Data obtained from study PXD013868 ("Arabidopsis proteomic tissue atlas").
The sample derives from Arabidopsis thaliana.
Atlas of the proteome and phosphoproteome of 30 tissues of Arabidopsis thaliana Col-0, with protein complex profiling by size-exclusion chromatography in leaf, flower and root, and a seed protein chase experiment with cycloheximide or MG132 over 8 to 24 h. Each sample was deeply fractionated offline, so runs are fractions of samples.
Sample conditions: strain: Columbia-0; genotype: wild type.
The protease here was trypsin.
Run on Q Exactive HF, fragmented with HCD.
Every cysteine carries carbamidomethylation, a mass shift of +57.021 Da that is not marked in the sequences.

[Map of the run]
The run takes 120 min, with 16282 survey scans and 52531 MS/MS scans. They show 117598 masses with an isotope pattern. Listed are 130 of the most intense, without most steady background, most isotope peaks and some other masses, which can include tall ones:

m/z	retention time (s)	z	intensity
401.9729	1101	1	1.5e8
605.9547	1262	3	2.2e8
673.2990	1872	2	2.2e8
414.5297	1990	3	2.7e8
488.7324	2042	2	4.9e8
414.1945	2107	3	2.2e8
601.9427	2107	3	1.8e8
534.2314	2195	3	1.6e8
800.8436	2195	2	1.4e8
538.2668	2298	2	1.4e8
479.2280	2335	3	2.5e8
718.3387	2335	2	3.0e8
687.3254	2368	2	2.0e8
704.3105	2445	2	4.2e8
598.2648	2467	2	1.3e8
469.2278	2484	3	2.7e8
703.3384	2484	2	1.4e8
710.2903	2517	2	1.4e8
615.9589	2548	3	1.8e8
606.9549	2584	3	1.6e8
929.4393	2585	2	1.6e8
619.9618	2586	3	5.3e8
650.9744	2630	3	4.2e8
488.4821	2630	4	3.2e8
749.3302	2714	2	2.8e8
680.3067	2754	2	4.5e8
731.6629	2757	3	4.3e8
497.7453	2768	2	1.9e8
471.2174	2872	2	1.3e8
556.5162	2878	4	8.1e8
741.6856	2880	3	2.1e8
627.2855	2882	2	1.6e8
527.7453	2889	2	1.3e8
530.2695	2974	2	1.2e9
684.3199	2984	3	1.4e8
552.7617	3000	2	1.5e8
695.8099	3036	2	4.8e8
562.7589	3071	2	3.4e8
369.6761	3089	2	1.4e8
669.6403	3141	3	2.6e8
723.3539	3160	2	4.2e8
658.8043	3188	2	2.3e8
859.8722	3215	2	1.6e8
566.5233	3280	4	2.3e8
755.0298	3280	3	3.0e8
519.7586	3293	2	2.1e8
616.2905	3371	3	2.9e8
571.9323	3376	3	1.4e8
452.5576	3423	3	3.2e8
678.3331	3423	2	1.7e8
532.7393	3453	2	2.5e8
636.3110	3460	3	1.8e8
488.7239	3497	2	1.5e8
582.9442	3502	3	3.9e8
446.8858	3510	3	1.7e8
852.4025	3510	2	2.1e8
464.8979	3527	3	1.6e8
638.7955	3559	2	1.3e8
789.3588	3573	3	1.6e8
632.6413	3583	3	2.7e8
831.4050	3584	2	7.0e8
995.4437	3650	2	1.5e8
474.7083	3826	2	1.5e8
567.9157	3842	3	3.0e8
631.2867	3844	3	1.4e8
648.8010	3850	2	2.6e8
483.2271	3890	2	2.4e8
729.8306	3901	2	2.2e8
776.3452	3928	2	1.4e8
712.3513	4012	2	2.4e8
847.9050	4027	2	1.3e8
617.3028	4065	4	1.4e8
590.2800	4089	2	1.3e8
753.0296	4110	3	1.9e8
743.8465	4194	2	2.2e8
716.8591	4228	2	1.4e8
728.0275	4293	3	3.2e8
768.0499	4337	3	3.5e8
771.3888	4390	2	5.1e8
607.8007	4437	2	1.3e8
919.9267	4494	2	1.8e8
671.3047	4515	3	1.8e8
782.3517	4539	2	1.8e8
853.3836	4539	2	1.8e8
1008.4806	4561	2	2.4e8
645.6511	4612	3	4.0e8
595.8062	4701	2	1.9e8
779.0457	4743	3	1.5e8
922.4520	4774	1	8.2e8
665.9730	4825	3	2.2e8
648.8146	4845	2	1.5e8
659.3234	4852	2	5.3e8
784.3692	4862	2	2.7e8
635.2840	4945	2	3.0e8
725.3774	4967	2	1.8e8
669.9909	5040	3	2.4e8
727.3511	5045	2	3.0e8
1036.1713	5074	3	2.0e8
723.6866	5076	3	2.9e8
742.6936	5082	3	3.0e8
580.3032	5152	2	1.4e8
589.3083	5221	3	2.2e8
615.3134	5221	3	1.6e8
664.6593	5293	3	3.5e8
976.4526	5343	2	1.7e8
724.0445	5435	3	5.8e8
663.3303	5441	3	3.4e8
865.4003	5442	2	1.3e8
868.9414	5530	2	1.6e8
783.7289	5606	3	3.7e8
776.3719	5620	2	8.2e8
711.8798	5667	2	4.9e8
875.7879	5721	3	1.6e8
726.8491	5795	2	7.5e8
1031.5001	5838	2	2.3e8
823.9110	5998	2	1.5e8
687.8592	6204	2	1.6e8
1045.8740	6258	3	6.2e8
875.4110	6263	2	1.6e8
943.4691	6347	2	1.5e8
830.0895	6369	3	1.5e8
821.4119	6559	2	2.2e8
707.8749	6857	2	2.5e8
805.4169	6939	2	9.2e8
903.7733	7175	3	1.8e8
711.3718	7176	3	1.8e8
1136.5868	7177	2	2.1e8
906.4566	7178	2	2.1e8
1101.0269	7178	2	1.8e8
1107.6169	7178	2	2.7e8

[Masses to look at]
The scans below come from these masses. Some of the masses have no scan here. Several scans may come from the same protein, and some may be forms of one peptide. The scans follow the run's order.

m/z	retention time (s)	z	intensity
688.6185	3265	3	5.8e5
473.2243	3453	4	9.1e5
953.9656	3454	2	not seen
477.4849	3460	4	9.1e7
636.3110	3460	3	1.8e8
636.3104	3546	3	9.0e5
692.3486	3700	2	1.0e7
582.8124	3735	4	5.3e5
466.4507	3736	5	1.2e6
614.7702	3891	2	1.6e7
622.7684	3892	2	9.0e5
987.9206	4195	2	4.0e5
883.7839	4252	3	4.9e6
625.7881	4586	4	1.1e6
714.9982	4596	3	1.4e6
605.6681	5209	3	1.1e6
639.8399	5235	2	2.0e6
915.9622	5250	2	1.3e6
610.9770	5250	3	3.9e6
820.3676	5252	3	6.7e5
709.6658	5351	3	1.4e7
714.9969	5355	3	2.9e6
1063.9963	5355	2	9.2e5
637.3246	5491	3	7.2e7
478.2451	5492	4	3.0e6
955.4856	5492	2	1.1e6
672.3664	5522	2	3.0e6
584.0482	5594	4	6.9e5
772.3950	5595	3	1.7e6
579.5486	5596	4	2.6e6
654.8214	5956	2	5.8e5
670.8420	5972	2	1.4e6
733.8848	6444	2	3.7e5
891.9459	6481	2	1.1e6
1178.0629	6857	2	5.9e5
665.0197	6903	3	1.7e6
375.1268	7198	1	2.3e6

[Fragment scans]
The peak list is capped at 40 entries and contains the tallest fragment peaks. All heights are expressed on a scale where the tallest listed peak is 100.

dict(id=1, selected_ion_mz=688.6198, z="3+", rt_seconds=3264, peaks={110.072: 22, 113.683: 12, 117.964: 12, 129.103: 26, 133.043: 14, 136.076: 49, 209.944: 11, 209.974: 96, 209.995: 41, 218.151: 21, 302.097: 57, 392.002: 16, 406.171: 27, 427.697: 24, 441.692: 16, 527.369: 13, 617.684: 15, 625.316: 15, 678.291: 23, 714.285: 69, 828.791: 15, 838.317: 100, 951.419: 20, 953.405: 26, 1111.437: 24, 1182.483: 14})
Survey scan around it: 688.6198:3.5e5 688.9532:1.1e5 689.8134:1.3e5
Peptide call: GEFHENPAACICEDTDAK
Est. probability: 90%
Protein: O-fucosyltransferase family protein (AT9943_LOCUS1775, A0A7G2DWT7)
Peak annotations: 838.32 -> y7, 714.29 -> b6, 406.17 -> b7 2+, 953.41 -> b9, 129.10 -> y1-H2O, 1111.44 -> y9, 678.29 -> y6, 110.07 -> immonium H, 218.15 -> y2, 951.42 -> y8, 441.69 -> b8 2+, 1182.48 -> y10, 133.04 -> immonium C(cam)

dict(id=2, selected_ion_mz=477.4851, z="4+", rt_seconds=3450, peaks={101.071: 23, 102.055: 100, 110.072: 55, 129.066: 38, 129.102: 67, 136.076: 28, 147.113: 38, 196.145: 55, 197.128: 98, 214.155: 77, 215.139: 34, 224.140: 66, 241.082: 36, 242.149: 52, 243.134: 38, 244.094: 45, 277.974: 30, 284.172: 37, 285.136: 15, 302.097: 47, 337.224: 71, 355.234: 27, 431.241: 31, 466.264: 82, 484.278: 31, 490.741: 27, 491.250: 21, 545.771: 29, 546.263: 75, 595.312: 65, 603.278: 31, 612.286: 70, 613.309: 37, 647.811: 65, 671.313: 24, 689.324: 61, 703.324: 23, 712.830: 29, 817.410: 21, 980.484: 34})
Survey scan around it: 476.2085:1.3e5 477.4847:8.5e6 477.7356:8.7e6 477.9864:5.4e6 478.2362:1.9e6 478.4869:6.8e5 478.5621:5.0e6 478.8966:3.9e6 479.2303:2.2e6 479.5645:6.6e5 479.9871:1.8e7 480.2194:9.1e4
Peptide call: QIIEEADQYKEEFHK
Est. probability: 99%
Protein: Clathrin light chain 2 (CLC2, O04209)
Peak annotations: 102.06 -> immonium E, 466.26 -> b4-H2O, 214.16 -> a2, 546.26 -> y8-NH3 2+, 337.22 -> b3-H2O, 612.29 -> y9 2+, 129.10 -> y1-H2O, 224.14 -> b2-H2O, 595.31 -> b5-H2O, 647.81 -> y10 2+, 689.32 -> y5, 110.07 -> immonium H, 242.15 -> b2, 244.09 -> int(DQ), 243.13 -> int(IE), 147.11 -> y1, 284.17 -> y2, 215.14 -> int(IE-CO), 980.48 -> y7, 484.28 -> b4, 603.28 -> y9-H2O 2+, 431.24 -> y3, 545.77 -> y8-H2O 2+, 136.08 -> immonium Y, 355.23 -> b3, 490.74 -> y7 2+, 671.31 -> y5-H2O, 703.32 -> y11-H2O 2+, 101.07 -> a1, 817.41 -> y6, 285.14 -> int(FH)

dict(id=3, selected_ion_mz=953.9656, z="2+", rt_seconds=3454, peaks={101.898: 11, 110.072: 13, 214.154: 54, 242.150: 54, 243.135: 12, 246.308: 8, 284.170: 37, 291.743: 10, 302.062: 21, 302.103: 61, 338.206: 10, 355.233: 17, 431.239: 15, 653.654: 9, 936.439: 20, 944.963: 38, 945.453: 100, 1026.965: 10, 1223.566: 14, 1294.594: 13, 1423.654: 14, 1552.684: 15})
The same neutral mass as scan 2, in a different charge state and at about the same time. Shared peaks include scan 2's b2, b3, y2 and y3.
Peptide call: QIIEEADQYKEEFHK
Est. probability: 99%
Protein: Clathrin light chain 2 (CLC2, O04209)
Peak annotations: 945.45 -> precursor-NH3 2+, 242.15 -> b2, 214.15 -> a2, 944.96 -> precursor-H2O 2+, 284.17 -> y2, 355.23 -> b3, 1552.68 -> y12, 431.24 -> y3, 1223.57 -> y9, 1423.65 -> y11, 110.07 -> immonium H, 1294.59 -> y10, 243.14 -> int(IE), 338.21 -> b3-NH3

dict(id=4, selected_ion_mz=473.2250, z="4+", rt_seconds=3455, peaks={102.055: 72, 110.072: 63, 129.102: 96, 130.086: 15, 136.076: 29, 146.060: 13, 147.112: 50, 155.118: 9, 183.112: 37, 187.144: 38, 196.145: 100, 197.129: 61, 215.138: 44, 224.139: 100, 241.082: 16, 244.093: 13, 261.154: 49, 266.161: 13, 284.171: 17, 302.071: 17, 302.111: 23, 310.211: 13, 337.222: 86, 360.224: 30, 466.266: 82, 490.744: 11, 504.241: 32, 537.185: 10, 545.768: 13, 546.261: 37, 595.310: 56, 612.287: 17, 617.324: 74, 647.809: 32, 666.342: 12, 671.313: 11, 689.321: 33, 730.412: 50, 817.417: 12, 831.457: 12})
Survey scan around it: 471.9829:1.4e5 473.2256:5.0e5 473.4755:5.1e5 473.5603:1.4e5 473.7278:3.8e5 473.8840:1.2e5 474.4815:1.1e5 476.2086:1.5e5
Against scan 2, this peptide measures about 17.04 Da lighter. Recurring here: that scan's y1, y2, y5, y6, y7 2+, y9 2+ and y10 2+.
Peptide call: (pyro)-QIIEEADQYKEEFHK
Est. probability: 90%
Protein: Clathrin light chain 2 (CLC2, O04209)
Peak annotations: 129.10 -> y1-H2O, 102.06 -> immonium E, 110.07 -> immonium H, 197.13 -> a2, 147.11 -> y1, 546.26 -> y8-NH3 2+, 689.32 -> y5, 647.81 -> y10 2+, 136.08 -> immonium Y, 284.17 -> y2, 612.29 -> y9 2+, 130.09 -> y1-NH3, 266.16 -> y2-H2O, 545.77 -> y8-H2O 2+, 310.21 -> a3, 817.42 -> y6, 671.31 -> y5-H2O, 490.74 -> y7 2+

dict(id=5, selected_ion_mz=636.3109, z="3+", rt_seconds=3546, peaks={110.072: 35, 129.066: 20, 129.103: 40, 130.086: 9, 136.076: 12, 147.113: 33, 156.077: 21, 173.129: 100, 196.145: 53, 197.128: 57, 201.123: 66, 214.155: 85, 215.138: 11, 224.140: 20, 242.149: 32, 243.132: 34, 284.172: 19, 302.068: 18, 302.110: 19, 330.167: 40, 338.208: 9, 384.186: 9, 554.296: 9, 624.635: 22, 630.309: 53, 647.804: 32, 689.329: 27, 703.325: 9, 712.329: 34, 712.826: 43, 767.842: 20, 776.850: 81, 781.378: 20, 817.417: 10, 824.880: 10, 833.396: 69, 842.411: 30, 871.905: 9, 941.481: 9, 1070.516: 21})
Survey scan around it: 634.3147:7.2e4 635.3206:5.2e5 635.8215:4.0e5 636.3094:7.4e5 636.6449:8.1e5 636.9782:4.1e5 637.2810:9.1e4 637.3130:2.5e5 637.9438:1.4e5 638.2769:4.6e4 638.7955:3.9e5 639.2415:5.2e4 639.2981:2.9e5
The same neutral mass as scan 2, in a different charge state, but 2 min later. The peaks in common include that scan's b2, y1, y2, y5, y6 and y10 2+.
Peptide call: QIIEEADQYKEEFHK
Est. probability: 99%
Protein: Clathrin light chain 2 (CLC2, O04209)
Peak annotations: 214.16 -> a2, 776.85 -> y12 2+, 833.40 -> y13 2+, 630.31 -> precursor-H2O 3+, 712.83 -> y11 2+ isotope, 129.10 -> y1-H2O, 110.07 -> immonium H, 243.13 -> int(IE), 712.33 -> y11 2+, 147.11 -> y1, 647.80 -> y10 2+, 242.15 -> b2, 689.33 -> y5, 781.38 -> b7-H2O, 224.14 -> b2-H2O, 767.84 -> y12-H2O 2+, 284.17 -> y2, 136.08 -> immonium Y, 215.14 -> int(IE-CO), 817.42 -> y6, 824.88 -> y13-NH3 2+, 871.91 -> b14-H2O 2+, 130.09 -> y1-NH3, 703.33 -> y11-H2O 2+, 338.21 -> b3-NH3

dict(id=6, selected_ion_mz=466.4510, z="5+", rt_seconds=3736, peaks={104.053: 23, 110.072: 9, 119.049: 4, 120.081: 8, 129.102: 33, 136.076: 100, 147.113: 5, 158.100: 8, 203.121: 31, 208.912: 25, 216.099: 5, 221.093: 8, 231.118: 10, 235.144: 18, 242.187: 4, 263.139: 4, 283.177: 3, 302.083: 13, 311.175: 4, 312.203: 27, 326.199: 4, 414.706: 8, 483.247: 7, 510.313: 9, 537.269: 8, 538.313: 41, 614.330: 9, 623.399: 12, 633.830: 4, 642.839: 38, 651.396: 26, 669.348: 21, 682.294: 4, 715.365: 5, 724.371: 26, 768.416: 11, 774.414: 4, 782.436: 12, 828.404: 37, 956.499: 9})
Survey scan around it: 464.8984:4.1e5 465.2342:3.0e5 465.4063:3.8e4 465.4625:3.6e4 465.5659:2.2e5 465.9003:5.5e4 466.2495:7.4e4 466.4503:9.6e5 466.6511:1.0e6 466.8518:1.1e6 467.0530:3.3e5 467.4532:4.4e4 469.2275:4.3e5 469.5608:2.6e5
Peptide call: LNRPGIMVYGGTIKPGHFQDK
Est. probability: 99%
Protein: Dihydroxy-acid dehydratase, chloroplastic (DHAD, Q9LIR4)
Peak annotations: 136.08 -> immonium Y, 538.31 -> b5, 642.84 -> y12 2+, 828.40 -> y7, 129.10 -> y1-H2O, 203.12 -> int(MV-CO), 724.37 -> y13 2+, 651.40 -> b6, 104.05 -> immonium M, 235.14 -> int(VY-CO), 623.40 -> a6, 782.44 -> b7, 231.12 -> int(MV), 614.33 -> y11 2+, 110.07 -> immonium H, 510.31 -> a5, 956.50 -> y8, 221.09 -> int(YG), 120.08 -> immonium F, 537.27 -> y4, 414.71 -> y7 2+, 483.25 -> y13 3+, 715.37 -> y13-H2O 2+, 216.10 -> int(GGT), 147.11 -> y1, 326.20 -> b6 2+, 633.83 -> y12-H2O 2+, 682.29 -> int(PGHFQD), 263.14 -> int(VY), 242.19 -> int(IK), 283.18 -> int(KPG)

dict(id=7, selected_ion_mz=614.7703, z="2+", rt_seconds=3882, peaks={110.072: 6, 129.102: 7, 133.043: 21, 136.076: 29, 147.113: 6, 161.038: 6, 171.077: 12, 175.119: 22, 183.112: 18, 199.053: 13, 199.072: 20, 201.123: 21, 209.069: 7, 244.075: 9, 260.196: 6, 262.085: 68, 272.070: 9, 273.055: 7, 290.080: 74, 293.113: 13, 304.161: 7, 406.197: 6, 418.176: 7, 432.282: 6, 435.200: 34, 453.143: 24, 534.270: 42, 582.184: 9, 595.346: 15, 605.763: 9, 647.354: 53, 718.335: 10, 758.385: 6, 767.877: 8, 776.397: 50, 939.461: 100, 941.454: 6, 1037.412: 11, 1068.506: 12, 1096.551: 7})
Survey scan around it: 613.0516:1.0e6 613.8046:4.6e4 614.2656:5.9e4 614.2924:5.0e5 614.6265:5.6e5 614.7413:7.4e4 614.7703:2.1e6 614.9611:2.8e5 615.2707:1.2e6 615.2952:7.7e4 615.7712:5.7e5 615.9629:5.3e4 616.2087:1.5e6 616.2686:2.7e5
Peptide call: CEYELVMER
Est. probability: 99%
Protein: NADH dehydrogenase [ubiquinone] 1 beta subcomplex subunit 7 (At2g02050, Q9SKC9)
Peak annotations: 939.46 -> y7, 290.08 -> b2, 262.09 -> a2, 647.35 -> y5, 776.40 -> y6, 534.27 -> y4, 435.20 -> y3, 136.08 -> immonium Y, 453.14 -> b3, 175.12 -> y1, 133.04 -> a1, 293.11 -> int(EY), 1068.51 -> y8, 605.76 -> precursor-H2O 2+, 272.07 -> b2-H2O, 582.18 -> b4, 304.16 -> y2, 418.18 -> y3-NH3, 758.39 -> y6-H2O, 406.20 -> int(YEL)

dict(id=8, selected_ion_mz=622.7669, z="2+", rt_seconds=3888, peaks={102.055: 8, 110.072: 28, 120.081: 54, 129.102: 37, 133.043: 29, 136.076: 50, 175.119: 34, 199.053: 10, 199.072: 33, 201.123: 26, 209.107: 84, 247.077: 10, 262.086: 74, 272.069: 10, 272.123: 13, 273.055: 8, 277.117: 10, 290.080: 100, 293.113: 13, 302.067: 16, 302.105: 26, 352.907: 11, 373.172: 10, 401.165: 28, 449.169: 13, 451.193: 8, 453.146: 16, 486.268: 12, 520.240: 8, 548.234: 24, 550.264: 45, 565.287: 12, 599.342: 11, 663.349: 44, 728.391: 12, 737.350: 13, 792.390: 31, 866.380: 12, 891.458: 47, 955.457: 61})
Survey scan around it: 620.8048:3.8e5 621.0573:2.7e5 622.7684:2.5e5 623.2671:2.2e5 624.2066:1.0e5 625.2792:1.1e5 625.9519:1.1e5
Against scan 7, the neutral mass is about 15.99 Da heavier. The peaks in common include that scan's b2, b3 and y1. Shifted by that mass: scan 7's y3 to 451.19, y4 to 550.26, y5 to 663.35, y6 to 792.39, y7 to 955.46.
Peptide call: CEYELVM(ox)ER
Est. probability: 99%
Protein: NADH dehydrogenase [ubiquinone] 1 beta subcomplex subunit 7 (At2g02050, Q9SKC9)
Peak annotations: 290.08 -> b2, 262.09 -> a2, 955.46 -> y7, 136.08 -> immonium Y, 891.46 -> y7-CH4SO, 550.26 -> y4, 663.35 -> y5, 175.12 -> y1, 792.39 -> y6, 133.04 -> a1, 453.15 -> b3, 293.11 -> int(EY), 486.27 -> y4-CH4SO, 728.39 -> y6-CH4SO, 272.07 -> b2-H2O, 451.19 -> y3, 102.06 -> immonium E

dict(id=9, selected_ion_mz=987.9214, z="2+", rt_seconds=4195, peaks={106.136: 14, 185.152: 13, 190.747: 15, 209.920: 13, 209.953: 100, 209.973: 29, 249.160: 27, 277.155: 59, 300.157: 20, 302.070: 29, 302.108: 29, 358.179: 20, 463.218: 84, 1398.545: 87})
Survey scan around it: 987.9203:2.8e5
Peptide call: YLADLPDGEICCGM(ox)DTK as its M+1 isotope
Est. probability: 60%
Protein: Eukaryotic translation initiation factor 3 subunit C (At3g22860, A0A654FF60), if the peptide is right
Peak annotations: 1398.55 -> y12, 463.22 -> b4, 277.16 -> b2, 249.16 -> a2, 300.16 -> int(LAD)

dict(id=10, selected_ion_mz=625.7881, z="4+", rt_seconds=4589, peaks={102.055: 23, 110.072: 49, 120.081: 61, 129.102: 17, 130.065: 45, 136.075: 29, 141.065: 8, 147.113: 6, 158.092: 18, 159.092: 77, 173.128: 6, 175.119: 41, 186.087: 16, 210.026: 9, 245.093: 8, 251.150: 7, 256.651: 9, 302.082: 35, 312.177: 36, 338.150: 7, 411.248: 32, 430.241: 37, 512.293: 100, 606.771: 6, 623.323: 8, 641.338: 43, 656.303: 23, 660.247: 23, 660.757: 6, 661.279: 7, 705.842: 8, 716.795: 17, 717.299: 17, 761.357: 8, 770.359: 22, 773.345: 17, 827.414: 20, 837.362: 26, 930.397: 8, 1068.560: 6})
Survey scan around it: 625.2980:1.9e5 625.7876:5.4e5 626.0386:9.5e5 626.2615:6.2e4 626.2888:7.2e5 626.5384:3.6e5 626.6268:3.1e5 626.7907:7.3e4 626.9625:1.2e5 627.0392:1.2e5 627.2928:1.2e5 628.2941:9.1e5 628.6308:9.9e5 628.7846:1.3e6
Peptide call: not identified

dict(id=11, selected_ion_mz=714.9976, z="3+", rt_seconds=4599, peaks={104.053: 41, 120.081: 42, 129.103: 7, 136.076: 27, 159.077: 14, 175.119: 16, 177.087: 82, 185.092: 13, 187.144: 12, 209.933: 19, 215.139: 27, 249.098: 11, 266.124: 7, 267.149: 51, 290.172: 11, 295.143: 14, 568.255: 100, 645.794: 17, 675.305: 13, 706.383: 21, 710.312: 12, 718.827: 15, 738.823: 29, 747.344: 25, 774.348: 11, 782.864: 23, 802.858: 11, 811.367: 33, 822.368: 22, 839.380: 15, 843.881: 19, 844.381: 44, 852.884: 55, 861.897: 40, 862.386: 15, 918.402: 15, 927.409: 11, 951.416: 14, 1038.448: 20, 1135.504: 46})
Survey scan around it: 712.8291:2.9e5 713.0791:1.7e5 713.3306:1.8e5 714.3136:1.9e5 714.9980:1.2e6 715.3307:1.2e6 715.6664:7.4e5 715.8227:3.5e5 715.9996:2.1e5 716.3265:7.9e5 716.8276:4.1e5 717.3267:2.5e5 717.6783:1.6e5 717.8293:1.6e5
Peptide call: QHSLLHEIM(ox)SDEGAGTMITG
Est. probability: 99%
Protein: Acetylglutamate kinase, chloroplastic (NAGK, Q9SCL7)
Peak annotations: 177.09 -> y2, 852.88 -> b16-H2O 2+, 104.05 -> immonium M, 861.90 -> b16 2+, 811.37 -> b15 2+, 738.82 -> b13-NH3 2+, 215.14 -> int(IT), 747.34 -> b13 2+, 782.86 -> b14 2+, 1038.45 -> y11, 645.79 -> b11-NH3 2+, 839.38 -> y16 2+, 918.40 -> b17-H2O 2+, 718.83 -> b12 2+, 159.08 -> y2-H2O, 951.42 -> y10, 187.14 -> int(IT-CO), 710.31 -> b12-NH3 2+, 774.35 -> b14-NH3 2+, 249.10 -> b2-NH3, 290.17 -> y3, 802.86 -> b15-NH3 2+, 927.41 -> b17 2+, 266.12 -> b2

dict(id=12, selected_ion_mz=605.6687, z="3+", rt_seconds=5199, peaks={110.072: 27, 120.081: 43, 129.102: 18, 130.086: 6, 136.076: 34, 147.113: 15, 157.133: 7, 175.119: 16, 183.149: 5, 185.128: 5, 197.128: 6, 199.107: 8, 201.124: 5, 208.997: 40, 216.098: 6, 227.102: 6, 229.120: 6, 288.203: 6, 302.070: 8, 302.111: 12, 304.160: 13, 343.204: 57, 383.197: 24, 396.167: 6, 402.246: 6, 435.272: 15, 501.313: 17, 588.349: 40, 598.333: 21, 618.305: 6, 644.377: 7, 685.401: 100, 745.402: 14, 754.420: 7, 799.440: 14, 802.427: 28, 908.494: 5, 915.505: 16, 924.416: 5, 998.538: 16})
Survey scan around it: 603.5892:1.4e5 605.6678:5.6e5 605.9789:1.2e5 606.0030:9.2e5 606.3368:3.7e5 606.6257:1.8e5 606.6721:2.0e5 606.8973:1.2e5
Peptide call: ALIHYFGLTNPSVNLR
Est. probability: 99%
Protein: Translation factor GUF1 homolog, mitochondrial (AXX17_At5g37550, A0A178U9P2)
Peak annotations: 685.40 -> y6, 343.20 -> y6 2+, 120.08 -> immonium F, 588.35 -> y5, 136.08 -> immonium Y, 802.43 -> b7, 110.07 -> immonium H, 598.33 -> b5, 501.31 -> y4, 175.12 -> y1, 915.51 -> b8, 998.54 -> b9-H2O, 435.27 -> b4, 799.44 -> y7, 745.40 -> b6, 157.13 -> a2, 216.10 -> int(TN), 402.25 -> y3, 288.20 -> y2, 185.13 -> b2

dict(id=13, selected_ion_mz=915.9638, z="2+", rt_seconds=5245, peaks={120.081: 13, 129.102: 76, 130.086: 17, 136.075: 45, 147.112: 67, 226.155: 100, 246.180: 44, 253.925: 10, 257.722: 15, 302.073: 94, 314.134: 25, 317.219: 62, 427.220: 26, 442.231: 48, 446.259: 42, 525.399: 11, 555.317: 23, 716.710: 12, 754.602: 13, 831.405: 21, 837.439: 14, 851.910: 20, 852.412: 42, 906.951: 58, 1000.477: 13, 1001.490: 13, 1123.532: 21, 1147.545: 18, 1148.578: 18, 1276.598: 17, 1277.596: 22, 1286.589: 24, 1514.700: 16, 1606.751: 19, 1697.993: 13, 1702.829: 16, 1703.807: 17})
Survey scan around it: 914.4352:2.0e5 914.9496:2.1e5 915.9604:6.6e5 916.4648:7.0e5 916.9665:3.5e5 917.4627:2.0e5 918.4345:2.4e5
Peptide call: KPTDIEFYEYVEAVK
Est. probability: 99%
Protein: Protein EXECUTER 1, chloroplastic (EX1, Q93YW0)
Peak annotations: 226.16 -> b2, 129.10 -> y1-H2O, 147.11 -> y1, 317.22 -> y3, 906.95 -> precursor-H2O 2+, 442.23 -> b4, 136.08 -> immonium Y, 246.18 -> y2, 446.26 -> y4, 427.22 -> int(PTDI), 314.13 -> int(PTD), 1286.59 -> b10, 555.32 -> b5, 1277.60 -> y10 isotope, 1123.53 -> b9, 851.91 -> y14 2+, 1147.55 -> y9, 130.09 -> y1-NH3, 1276.60 -> y10, 1514.70 -> b12, 1702.83 -> y14, 837.44 -> y7, 120.08 -> immonium F

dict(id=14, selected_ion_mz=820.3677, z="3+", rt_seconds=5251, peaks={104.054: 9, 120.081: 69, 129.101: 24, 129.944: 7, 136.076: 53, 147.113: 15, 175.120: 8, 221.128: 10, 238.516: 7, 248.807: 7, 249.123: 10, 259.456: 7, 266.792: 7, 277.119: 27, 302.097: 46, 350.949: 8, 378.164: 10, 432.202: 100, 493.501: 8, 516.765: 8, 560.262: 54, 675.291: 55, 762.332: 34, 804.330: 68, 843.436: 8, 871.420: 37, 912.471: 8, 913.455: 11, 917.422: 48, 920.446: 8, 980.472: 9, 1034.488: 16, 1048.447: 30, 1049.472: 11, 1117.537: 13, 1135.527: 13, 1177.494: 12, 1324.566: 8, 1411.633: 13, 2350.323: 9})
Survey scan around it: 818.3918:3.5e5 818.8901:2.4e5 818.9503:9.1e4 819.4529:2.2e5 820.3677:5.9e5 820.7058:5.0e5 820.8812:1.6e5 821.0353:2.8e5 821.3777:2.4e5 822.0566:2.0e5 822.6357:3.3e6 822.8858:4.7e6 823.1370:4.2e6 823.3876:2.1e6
Peptide call: GDRIENSVYTFEMLEDQPCR
Est. probability: 99%
Protein: Transmembrane 9 superfamily member 6 (TMN6, Q9C720)
Peak annotations: 432.20 -> y3, 120.08 -> immonium F, 804.33 -> y6, 675.29 -> y5, 560.26 -> y4, 136.08 -> immonium Y, 917.42 -> y7, 871.42 -> b8, 1048.45 -> y8, 277.12 -> int(FE), 1034.49 -> b9, 1411.63 -> b12, 1135.53 -> b10, 1117.54 -> b10-H2O, 1177.49 -> y9, 378.16 -> b7-NH3 2+, 249.12 -> int(TF), 221.13 -> int(TF-CO), 104.05 -> immonium M, 1324.57 -> y10, 843.44 -> a8, 175.12 -> y1

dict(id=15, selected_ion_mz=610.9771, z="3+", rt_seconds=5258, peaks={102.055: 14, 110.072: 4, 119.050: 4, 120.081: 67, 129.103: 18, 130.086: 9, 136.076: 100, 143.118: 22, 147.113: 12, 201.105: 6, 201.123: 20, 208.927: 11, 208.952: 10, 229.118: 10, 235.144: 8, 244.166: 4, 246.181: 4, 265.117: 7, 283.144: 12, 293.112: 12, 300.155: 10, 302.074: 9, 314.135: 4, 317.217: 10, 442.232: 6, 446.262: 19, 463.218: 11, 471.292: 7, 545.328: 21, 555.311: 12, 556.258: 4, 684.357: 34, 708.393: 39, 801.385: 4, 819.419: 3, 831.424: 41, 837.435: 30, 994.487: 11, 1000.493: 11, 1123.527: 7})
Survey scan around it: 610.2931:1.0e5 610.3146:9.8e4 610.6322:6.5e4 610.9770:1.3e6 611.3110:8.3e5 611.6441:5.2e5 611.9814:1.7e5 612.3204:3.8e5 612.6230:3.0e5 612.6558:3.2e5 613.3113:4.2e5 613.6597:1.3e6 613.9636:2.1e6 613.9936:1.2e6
The same neutral mass as scan 13, in a different charge state and at about the same time. Recurring here: that scan's b4, b5, b9, y1, y2, y3, y4 and y7.
Peptide call: KPTDIEFYEYVEAVK
Est. probability: 99%
Protein: Protein EXECUTER 1, chloroplastic (EX1, Q93YW0)
Peak annotations: 136.08 -> immonium Y, 120.08 -> immonium F, 831.42 -> b7, 708.39 -> y6, 684.36 -> b6, 837.44 -> y7, 545.33 -> y5, 201.12 -> int(DI-CO), 446.26 -> y4, 129.10 -> y1-H2O, 102.06 -> immonium E, 293.11 -> int(YE), 147.11 -> y1, 555.31 -> b5, 463.22 -> int(YVEA), 1000.49 -> y8, 994.49 -> b8, 317.22 -> y3, 229.12 -> int(DI), 300.16 -> int(VEA), 130.09 -> y1-NH3, 1123.53 -> b9, 265.12 -> int(YE-CO), 442.23 -> b4, 556.26 -> int(PTDIE), 314.14 -> int(PTD), 246.18 -> y2, 819.42 -> y7-H2O

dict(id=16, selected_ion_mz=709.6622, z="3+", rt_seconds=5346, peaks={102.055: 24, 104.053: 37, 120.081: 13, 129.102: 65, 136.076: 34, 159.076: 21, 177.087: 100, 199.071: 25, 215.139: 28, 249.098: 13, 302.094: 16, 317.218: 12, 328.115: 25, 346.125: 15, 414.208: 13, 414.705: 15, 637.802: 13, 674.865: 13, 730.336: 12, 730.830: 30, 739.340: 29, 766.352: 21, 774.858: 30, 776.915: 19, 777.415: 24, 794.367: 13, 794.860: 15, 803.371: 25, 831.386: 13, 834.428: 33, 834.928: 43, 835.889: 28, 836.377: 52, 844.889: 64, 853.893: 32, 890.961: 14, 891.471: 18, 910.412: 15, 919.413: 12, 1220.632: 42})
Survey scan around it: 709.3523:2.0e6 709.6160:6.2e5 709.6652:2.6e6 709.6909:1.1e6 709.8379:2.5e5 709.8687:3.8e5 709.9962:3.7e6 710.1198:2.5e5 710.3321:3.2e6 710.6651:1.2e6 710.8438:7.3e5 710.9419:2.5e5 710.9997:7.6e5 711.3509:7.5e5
Relative to scan 11, the neutral mass is about 16.01 Da lighter. Shared peaks include that scan's y2. Shifted by that mass, divided by the ion's charge: scan 11's b13 2+ to 739.34, b14 2+ to 774.86, b15 2+ to 803.37, b16 2+ to 853.89, b17 2+ to 919.41.
Peptide call: QHSLLHEIMSDEGAGTMITG
Est. probability: 90%
Protein: Acetylglutamate kinase, chloroplastic (NAGK, Q9SCL7)
Peak annotations: 177.09 -> y2, 844.89 -> b16-H2O 2+, 836.38 -> y9, 104.05 -> immonium M, 853.89 -> b16 2+, 774.86 -> b14 2+, 730.83 -> b13-NH3 2+, 739.34 -> b13 2+, 215.14 -> int(IT), 803.37 -> b15 2+, 102.06 -> immonium E, 766.35 -> b14-NH3 2+, 159.08 -> y2-H2O, 910.41 -> b17-H2O 2+, 414.71 -> b7-NH3 2+, 794.86 -> b15-NH3 2+, 831.39 -> y16 2+, 794.37 -> b15-H2O 2+, 414.21 -> b7-H2O 2+, 249.10 -> b2-NH3, 919.41 -> b17 2+, 730.34 -> b13-H2O 2+

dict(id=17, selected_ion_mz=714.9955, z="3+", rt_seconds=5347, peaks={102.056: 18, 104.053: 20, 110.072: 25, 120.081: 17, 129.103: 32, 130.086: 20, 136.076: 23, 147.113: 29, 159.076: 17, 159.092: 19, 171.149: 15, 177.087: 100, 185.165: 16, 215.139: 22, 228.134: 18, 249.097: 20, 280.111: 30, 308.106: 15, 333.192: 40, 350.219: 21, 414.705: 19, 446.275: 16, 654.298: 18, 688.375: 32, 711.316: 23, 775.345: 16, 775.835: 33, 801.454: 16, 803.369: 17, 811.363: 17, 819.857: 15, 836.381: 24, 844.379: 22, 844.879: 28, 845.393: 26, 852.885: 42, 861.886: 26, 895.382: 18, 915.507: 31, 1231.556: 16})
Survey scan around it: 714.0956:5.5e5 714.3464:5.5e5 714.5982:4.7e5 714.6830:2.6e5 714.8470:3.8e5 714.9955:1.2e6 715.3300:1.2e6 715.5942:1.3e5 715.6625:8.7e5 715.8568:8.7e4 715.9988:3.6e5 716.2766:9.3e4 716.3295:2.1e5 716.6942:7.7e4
The same precursor as scan 11, but 12 min later. Shared peaks include scan 11's b15 2+, b16 2+ and y2.
Peptide call: QHSLLHEIM(ox)SDEGAGTMITG
Est. probability: 60%
Protein: Acetylglutamate kinase, chloroplastic (NAGK, Q9SCL7), if the peptide is right
Peak annotations: 177.09 -> y2, 852.89 -> b16-H2O 2+, 861.89 -> b16 2+, 110.07 -> immonium H, 836.38 -> y9, 249.10 -> b2-NH3, 104.05 -> immonium M, 414.71 -> b7-NH3 2+, 654.30 -> b11 2+, 102.06 -> immonium E, 811.36 -> b15 2+, 159.08 -> y2-H2O

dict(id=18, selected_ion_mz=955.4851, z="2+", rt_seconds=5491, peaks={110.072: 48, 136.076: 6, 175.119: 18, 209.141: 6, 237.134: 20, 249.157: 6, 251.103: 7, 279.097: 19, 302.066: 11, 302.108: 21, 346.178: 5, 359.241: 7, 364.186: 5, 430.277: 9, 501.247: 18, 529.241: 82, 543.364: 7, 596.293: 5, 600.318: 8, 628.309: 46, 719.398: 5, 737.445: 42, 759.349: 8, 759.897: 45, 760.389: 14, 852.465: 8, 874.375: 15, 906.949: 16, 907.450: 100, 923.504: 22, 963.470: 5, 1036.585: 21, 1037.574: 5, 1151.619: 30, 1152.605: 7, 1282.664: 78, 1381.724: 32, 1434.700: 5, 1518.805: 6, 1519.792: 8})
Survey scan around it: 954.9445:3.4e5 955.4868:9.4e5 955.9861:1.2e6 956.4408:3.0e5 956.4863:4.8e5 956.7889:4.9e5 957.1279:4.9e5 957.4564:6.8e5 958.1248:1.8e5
Peptide call: DYIHVMDLADGHIAALR
Est. probability: 99%
Protein: Bifunctional UDP-glucose 4-epimerase and UDP-xylose 4-epimerase 1 (UGE1, Q42605) (or a close relative)
Peak annotations: 529.24 -> b4, 1282.66 -> y12, 110.07 -> immonium H, 628.31 -> b5, 759.90 -> y14 2+, 737.45 -> y7, 1381.72 -> y13, 1151.62 -> y11, 923.50 -> y9, 1036.59 -> y10, 237.13 -> int(HV), 279.10 -> b2, 501.25 -> a4, 175.12 -> y1, 874.38 -> b7, 430.28 -> y4, 600.32 -> a5, 852.47 -> y8, 759.35 -> b6, 251.10 -> a2, 359.24 -> y3, 543.36 -> y5, 136.08 -> immonium Y, 209.14 -> int(HV-CO), 364.19 -> a3

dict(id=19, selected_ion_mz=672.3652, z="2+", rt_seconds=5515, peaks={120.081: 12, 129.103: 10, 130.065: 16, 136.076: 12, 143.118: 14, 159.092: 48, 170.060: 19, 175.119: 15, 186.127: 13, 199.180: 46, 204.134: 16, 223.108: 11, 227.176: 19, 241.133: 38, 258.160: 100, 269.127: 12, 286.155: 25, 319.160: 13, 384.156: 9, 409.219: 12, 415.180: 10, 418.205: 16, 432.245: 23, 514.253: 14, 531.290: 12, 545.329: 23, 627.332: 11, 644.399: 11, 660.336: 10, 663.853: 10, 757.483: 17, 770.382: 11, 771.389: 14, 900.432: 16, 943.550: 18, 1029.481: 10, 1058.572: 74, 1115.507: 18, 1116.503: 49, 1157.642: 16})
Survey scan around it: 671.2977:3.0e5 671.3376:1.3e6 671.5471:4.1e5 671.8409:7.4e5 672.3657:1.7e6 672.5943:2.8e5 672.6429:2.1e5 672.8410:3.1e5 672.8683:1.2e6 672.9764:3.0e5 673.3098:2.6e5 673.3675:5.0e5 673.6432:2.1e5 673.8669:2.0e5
Peptide call: WVDGELVILDGK
Est. probability: 99%
Protein: Protein EXECUTER 1, chloroplastic (EX1, Q93YW0)
Peak annotations: 258.16 -> a2, 1058.57 -> y10, 159.09 -> immonium W, 199.18 -> int(IL-CO), 286.16 -> b2, 545.33 -> y5, 432.25 -> y4, 227.18 -> int(IL), 943.55 -> y9, 757.48 -> y7, 1157.64 -> y11, 204.13 -> y2, 319.16 -> y3, 644.40 -> y6, 663.85 -> precursor-NH3 2+, 415.18 -> int(DGEL), 129.10 -> y1-H2O

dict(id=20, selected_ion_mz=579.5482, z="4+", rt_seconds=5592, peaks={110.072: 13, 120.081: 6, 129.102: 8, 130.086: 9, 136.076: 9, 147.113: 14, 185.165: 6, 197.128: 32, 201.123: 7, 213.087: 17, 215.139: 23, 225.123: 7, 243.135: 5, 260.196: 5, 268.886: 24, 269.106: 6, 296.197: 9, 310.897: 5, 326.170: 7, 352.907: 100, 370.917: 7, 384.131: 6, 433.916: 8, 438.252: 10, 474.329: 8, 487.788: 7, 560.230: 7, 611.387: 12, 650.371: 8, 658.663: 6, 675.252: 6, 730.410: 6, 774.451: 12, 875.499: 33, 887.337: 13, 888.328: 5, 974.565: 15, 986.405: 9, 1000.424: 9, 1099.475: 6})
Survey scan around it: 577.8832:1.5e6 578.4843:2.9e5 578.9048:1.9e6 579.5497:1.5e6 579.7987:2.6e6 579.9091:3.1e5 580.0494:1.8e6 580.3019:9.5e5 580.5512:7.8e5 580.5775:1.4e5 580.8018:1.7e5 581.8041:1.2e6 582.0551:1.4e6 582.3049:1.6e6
Peptide call: ELVDMHGFSPDIVTYHTLIK
Est. probability: 99%
Protein: Pentatricopeptide repeat-containing protein At2g16880 (At2g16880, Q9ZVX5)
Peak annotations: 875.50 -> y7, 215.14 -> a2, 213.09 -> int(PD), 974.57 -> y8, 147.11 -> y1, 110.07 -> immonium H, 611.39 -> y5, 774.45 -> y6, 438.25 -> y7 2+, 130.09 -> y1-NH3, 136.08 -> immonium Y, 433.92 -> y11 3+, 474.33 -> y4, 650.37 -> y11 2+, 129.10 -> y1-H2O, 225.12 -> b2-H2O, 487.79 -> y8 2+, 326.17 -> int(PDI), 201.12 -> int(VT), 120.08 -> immonium F, 269.11 -> int(MH), 384.13 -> int(DMH), 658.66 -> y17 3+, 243.14 -> b2, 260.20 -> y2

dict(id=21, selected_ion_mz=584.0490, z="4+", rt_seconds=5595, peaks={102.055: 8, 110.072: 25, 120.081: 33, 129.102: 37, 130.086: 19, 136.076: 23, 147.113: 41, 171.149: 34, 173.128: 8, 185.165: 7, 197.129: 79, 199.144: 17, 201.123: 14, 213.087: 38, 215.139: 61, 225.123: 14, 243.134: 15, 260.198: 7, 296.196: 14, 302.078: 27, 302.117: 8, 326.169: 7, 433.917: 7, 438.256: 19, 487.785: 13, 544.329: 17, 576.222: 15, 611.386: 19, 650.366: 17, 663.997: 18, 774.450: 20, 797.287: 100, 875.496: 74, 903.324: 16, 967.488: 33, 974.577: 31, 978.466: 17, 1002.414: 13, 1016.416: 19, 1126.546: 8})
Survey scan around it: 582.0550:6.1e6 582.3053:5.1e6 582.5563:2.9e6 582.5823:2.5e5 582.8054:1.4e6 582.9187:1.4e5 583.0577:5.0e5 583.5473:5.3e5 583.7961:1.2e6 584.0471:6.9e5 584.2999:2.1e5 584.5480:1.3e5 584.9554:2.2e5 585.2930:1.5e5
Peptide call: ELVDM(ox)HGFSPDIVTYHTLIK as its M+2 isotope
Est. probability: 98%
Protein: Pentatricopeptide repeat-containing protein At2g16880 (At2g16880, Q9ZVX5)
Peak annotations: 875.50 -> y7, 215.14 -> a2, 147.11 -> y1, 213.09 -> int(PD), 129.10 -> y1-H2O, 120.08 -> immonium F, 974.58 -> y8, 110.07 -> immonium H, 136.08 -> immonium Y, 774.45 -> y6, 438.26 -> y7 2+, 611.39 -> y5, 130.09 -> y1-NH3, 664.00 -> y17 3+, 650.37 -> y11 2+, 544.33 -> y9 2+, 243.13 -> b2, 201.12 -> int(VT), 225.12 -> b2-H2O, 487.79 -> y8 2+, 173.13 -> int(VT-CO), 102.06 -> a1, 433.92 -> y11 3+, 326.17 -> int(PDI), 260.20 -> y2

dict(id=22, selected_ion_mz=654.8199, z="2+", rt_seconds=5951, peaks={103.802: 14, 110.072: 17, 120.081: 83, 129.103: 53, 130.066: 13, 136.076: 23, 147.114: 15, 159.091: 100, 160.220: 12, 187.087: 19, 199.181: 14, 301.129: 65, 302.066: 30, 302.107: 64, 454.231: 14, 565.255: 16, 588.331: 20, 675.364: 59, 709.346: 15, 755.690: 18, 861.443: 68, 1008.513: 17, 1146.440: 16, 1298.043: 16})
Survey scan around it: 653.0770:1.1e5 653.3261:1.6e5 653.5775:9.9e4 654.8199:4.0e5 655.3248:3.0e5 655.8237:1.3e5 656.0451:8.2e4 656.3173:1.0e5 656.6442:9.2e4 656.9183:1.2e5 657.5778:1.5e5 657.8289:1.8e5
Peptide call: GGWFWSGDLGVK
Est. probability: 90%
Protein: O-fucosyltransferase family protein (AT9943_LOCUS1775, A0A7G2DWT7)
Peak annotations: 159.09 -> immonium W, 120.08 -> immonium F, 861.44 -> y8, 301.13 -> b3, 675.36 -> y7, 129.10 -> y1-H2O, 588.33 -> y6, 1008.51 -> y9, 147.11 -> y1

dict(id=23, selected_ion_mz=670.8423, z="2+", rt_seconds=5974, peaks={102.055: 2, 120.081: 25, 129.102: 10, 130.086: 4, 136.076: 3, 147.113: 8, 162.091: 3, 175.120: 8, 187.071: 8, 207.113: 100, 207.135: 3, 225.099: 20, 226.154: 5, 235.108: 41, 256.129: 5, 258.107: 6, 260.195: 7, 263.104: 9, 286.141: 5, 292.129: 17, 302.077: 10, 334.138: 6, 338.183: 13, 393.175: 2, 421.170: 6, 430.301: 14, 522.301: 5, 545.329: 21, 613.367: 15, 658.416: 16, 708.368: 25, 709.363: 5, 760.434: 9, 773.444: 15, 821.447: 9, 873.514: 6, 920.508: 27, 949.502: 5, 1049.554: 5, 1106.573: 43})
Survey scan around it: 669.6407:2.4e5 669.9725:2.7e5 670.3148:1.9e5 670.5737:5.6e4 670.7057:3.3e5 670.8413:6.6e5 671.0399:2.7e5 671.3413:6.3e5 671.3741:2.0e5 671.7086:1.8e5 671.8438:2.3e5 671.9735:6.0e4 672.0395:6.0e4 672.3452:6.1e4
Peptide call: SFGEFDLDGLLK
Est. probability: 99%
Protein: hypothetical protein (AT9943_LOCUS9940, A0A7G2EF54) (or a close relative)
Peak annotations: 207.11 -> a2, 1106.57 -> y10, 235.11 -> b2, 920.51 -> y8, 120.08 -> immonium F, 545.33 -> y5, 292.13 -> b3, 658.42 -> y6, 773.44 -> y7, 430.30 -> y4, 129.10 -> y1-H2O, 263.10 -> int(FD), 147.11 -> y1, 187.07 -> int(GE), 260.20 -> y2, 334.14 -> int(FGE), 421.17 -> b4, 286.14 -> int(LDG), 1049.55 -> y9, 130.09 -> y1-NH3, 102.06 -> immonium E, 393.18 -> a4

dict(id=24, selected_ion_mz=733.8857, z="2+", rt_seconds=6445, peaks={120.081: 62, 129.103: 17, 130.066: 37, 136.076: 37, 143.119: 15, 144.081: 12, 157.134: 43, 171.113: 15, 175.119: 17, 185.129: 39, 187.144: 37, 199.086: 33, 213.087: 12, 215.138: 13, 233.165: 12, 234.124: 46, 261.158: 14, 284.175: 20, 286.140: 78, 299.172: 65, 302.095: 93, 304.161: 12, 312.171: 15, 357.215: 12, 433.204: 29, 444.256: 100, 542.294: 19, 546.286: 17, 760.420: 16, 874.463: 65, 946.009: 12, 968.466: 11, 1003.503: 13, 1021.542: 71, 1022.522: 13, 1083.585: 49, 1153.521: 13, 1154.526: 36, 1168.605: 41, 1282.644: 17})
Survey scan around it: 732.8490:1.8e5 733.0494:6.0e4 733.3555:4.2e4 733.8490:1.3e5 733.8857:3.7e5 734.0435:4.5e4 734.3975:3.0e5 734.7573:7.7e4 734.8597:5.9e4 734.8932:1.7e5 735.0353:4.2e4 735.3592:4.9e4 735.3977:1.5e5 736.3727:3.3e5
Peptide call: ALNFFNTLIEER
Est. probability: 99%
Protein: Pentatricopeptide repeat-containing protein At2g16880 (At2g16880, Q9ZVX5)
Peak annotations: 1021.54 -> y8, 299.17 -> b3, 874.46 -> y7, 120.08 -> immonium F, 157.13 -> a2, 1168.61 -> y9, 185.13 -> b2, 433.20 -> y3, 1282.64 -> y10, 546.29 -> y4, 175.12 -> y1, 760.42 -> y6, 304.16 -> y2

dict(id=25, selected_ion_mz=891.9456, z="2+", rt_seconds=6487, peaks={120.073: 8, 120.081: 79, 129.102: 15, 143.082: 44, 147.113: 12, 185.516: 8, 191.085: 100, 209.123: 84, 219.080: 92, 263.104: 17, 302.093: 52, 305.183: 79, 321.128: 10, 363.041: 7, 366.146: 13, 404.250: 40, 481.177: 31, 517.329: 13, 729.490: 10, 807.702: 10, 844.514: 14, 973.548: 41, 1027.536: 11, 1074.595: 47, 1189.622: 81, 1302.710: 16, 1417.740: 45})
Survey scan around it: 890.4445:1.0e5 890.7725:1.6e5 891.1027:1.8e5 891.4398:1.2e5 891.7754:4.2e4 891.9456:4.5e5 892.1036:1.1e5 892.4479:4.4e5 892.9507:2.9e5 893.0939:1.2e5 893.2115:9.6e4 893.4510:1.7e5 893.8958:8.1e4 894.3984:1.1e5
Peptide call: SMFDLDTEDVLLVSAK
Est. probability: 99%
Protein: Translation factor GUF1 homolog, mitochondrial (AXX17_At5g37550, A0A178U9P2)
Peak annotations: 191.09 -> a2, 219.08 -> b2, 1189.62 -> y11, 120.08 -> immonium F, 305.18 -> y3, 1074.60 -> y10, 1417.74 -> y13, 973.55 -> y9, 404.25 -> y4, 481.18 -> b4, 263.10 -> int(FD), 1302.71 -> y12, 129.10 -> y1-H2O, 844.51 -> y8, 366.15 -> b3, 517.33 -> y5, 147.11 -> y1, 729.49 -> y7

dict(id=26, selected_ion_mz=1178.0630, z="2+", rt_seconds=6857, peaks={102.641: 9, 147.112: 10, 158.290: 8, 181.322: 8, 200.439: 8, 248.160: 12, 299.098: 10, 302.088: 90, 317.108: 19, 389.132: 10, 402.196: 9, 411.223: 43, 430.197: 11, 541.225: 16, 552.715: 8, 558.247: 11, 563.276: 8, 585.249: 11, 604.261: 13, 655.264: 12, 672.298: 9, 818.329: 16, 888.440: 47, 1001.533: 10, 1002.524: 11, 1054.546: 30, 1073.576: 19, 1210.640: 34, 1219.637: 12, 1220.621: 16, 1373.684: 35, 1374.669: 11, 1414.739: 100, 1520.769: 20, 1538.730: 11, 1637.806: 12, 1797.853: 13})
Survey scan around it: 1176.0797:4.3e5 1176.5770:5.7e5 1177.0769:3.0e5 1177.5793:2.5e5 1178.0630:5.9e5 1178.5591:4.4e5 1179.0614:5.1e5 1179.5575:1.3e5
Peptide call: NSN(deam)IQNYFYGVTNDLTVYTK
Est. probability: 75%
Runners-up: N(deam)SNIQNYFYGVTNDLTVYTK 20%
Positional isomers that this scan does not fully resolve.
Protein: Translation factor GUF1 homolog, mitochondrial (AXX17_At5g37550, A0A178U9P2)
Peak annotations (best match): 411.22 -> y3, 1373.68 -> y12, 1210.64 -> y11, 1054.55 -> y9, 1520.77 -> y13, 317.11 -> b3, 818.33 -> b7-NH3, 541.23 -> b5-NH3, 1797.85 -> y15, 248.16 -> y2, 655.26 -> b6-NH3, 558.25 -> b5, 430.20 -> b4, 299.10 -> b3-H2O, 147.11 -> y1, 672.30 -> b6, 402.20 -> a4

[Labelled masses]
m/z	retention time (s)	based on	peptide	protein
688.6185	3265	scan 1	GEFHENPAACICEDTDAK	O-fucosyltransferase family protein (A0A7G2DWT7)
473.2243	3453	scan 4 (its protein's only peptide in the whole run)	(pyro)-QIIEEADQYKEEFHK	CLC2 (rests on one peptide)
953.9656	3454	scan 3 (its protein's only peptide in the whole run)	QIIEEADQYKEEFHK	CLC2 (rests on one peptide)
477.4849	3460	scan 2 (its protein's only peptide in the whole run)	QIIEEADQYKEEFHK	CLC2 (rests on one peptide)
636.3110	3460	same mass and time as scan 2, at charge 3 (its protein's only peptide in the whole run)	QIIEEADQYKEEFHK	CLC2 (rests on one peptide)
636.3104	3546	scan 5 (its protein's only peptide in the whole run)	QIIEEADQYKEEFHK	CLC2 (rests on one peptide)
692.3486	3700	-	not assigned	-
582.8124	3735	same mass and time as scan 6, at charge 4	LNRPGIMVYGGTIKPGHFQDK	DHAD
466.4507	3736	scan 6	LNRPGIMVYGGTIKPGHFQDK	DHAD
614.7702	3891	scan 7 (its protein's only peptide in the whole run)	CEYELVMER	At2g02050 (rests on one peptide)
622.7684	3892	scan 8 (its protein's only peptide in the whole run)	CEYELVM(ox)ER	At2g02050 (rests on one peptide)
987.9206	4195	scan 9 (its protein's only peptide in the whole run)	YLADLPDGEICCGM(ox)DTK as its M+1 isotope (uncertain)	Eukaryotic translation initiation factor 3 subunit C (A0A654FF60), if the peptide is right (rests on one peptide)
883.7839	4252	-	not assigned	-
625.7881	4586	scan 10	not assigned	-
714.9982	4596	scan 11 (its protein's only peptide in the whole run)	QHSLLHEIM(ox)SDEGAGTMITG	NAGK (rests on one peptide)
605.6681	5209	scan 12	ALIHYFGLTNPSVNLR	Translation factor GUF1 homolog, mitochondrial (A0A178U9P2)
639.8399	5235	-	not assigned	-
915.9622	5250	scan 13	KPTDIEFYEYVEAVK	EX1
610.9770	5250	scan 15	KPTDIEFYEYVEAVK	EX1
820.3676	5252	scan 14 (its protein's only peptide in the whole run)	GDRIENSVYTFEMLEDQPCR	TMN6 (rests on one peptide)
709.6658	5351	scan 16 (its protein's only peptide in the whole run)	QHSLLHEIMSDEGAGTMITG	NAGK (rests on one peptide)
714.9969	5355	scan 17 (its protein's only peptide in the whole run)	QHSLLHEIM(ox)SDEGAGTMITG (uncertain)	NAGK, if the peptide is right (rests on one peptide)
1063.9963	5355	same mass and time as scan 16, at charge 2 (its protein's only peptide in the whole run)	QHSLLHEIMSDEGAGTMITG	NAGK (rests on one peptide)
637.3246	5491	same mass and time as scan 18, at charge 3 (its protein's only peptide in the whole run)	DYIHVMDLADGHIAALR	UGE1 (or a close relative) (rests on one peptide)
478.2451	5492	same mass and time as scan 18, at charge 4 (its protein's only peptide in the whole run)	DYIHVMDLADGHIAALR	UGE1 (or a close relative) (rests on one peptide)
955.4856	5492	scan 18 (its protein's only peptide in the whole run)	DYIHVMDLADGHIAALR	UGE1 (or a close relative) (rests on one peptide)
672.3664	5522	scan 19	WVDGELVILDGK	EX1
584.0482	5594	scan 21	ELVDM(ox)HGFSPDIVTYHTLIK as its M+2 isotope	At2g16880
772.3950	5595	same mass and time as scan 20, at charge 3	ELVDMHGFSPDIVTYHTLIK	At2g16880
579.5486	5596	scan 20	ELVDMHGFSPDIVTYHTLIK	At2g16880
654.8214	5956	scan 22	GGWFWSGDLGVK	O-fucosyltransferase family protein (A0A7G2DWT7)
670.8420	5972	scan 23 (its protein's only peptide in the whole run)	SFGEFDLDGLLK	hypothetical protein (A0A7G2EF54) (or a close relative) (rests on one peptide)
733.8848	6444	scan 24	ALNFFNTLIEER	At2g16880
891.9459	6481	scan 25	SMFDLDTEDVLLVSAK	Translation factor GUF1 homolog, mitochondrial (A0A178U9P2)
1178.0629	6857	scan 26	NSN(deam)IQNYFYGVTNDLTVYTK (site uncertain)	Translation factor GUF1 homolog, mitochondrial (A0A178U9P2)
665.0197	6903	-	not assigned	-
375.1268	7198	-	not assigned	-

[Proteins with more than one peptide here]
- Scans 1 and 22: 2 peptides of O-fucosyltransferase family protein (AT9943_LOCUS1775, A0A7G2DWT7). These scans cover residues 420-431 and 973-990 of its 1059 residues.
- Scans 12, 25 and 26: 3 peptides of Translation factor GUF1 homolog, mitochondrial (AXX17_At5g37550, A0A178U9P2). These scans cover residues 173-188, 291-310 and 999-1014 of its 1447 residues.
- Scans 13, 15 and 19: 2 peptides of Protein EXECUTER 1, chloroplastic (EX1, Q93YW0). These scans cover residues 573-587 and 643-654 of its 684 residues.
- Scans 20, 21 and 24: 2 peptides of Pentatricopeptide repeat-containing protein At2g16880 (At2g16880, Q9ZVX5). These scans cover residues 405-424 and 610-621 of its 743 residues.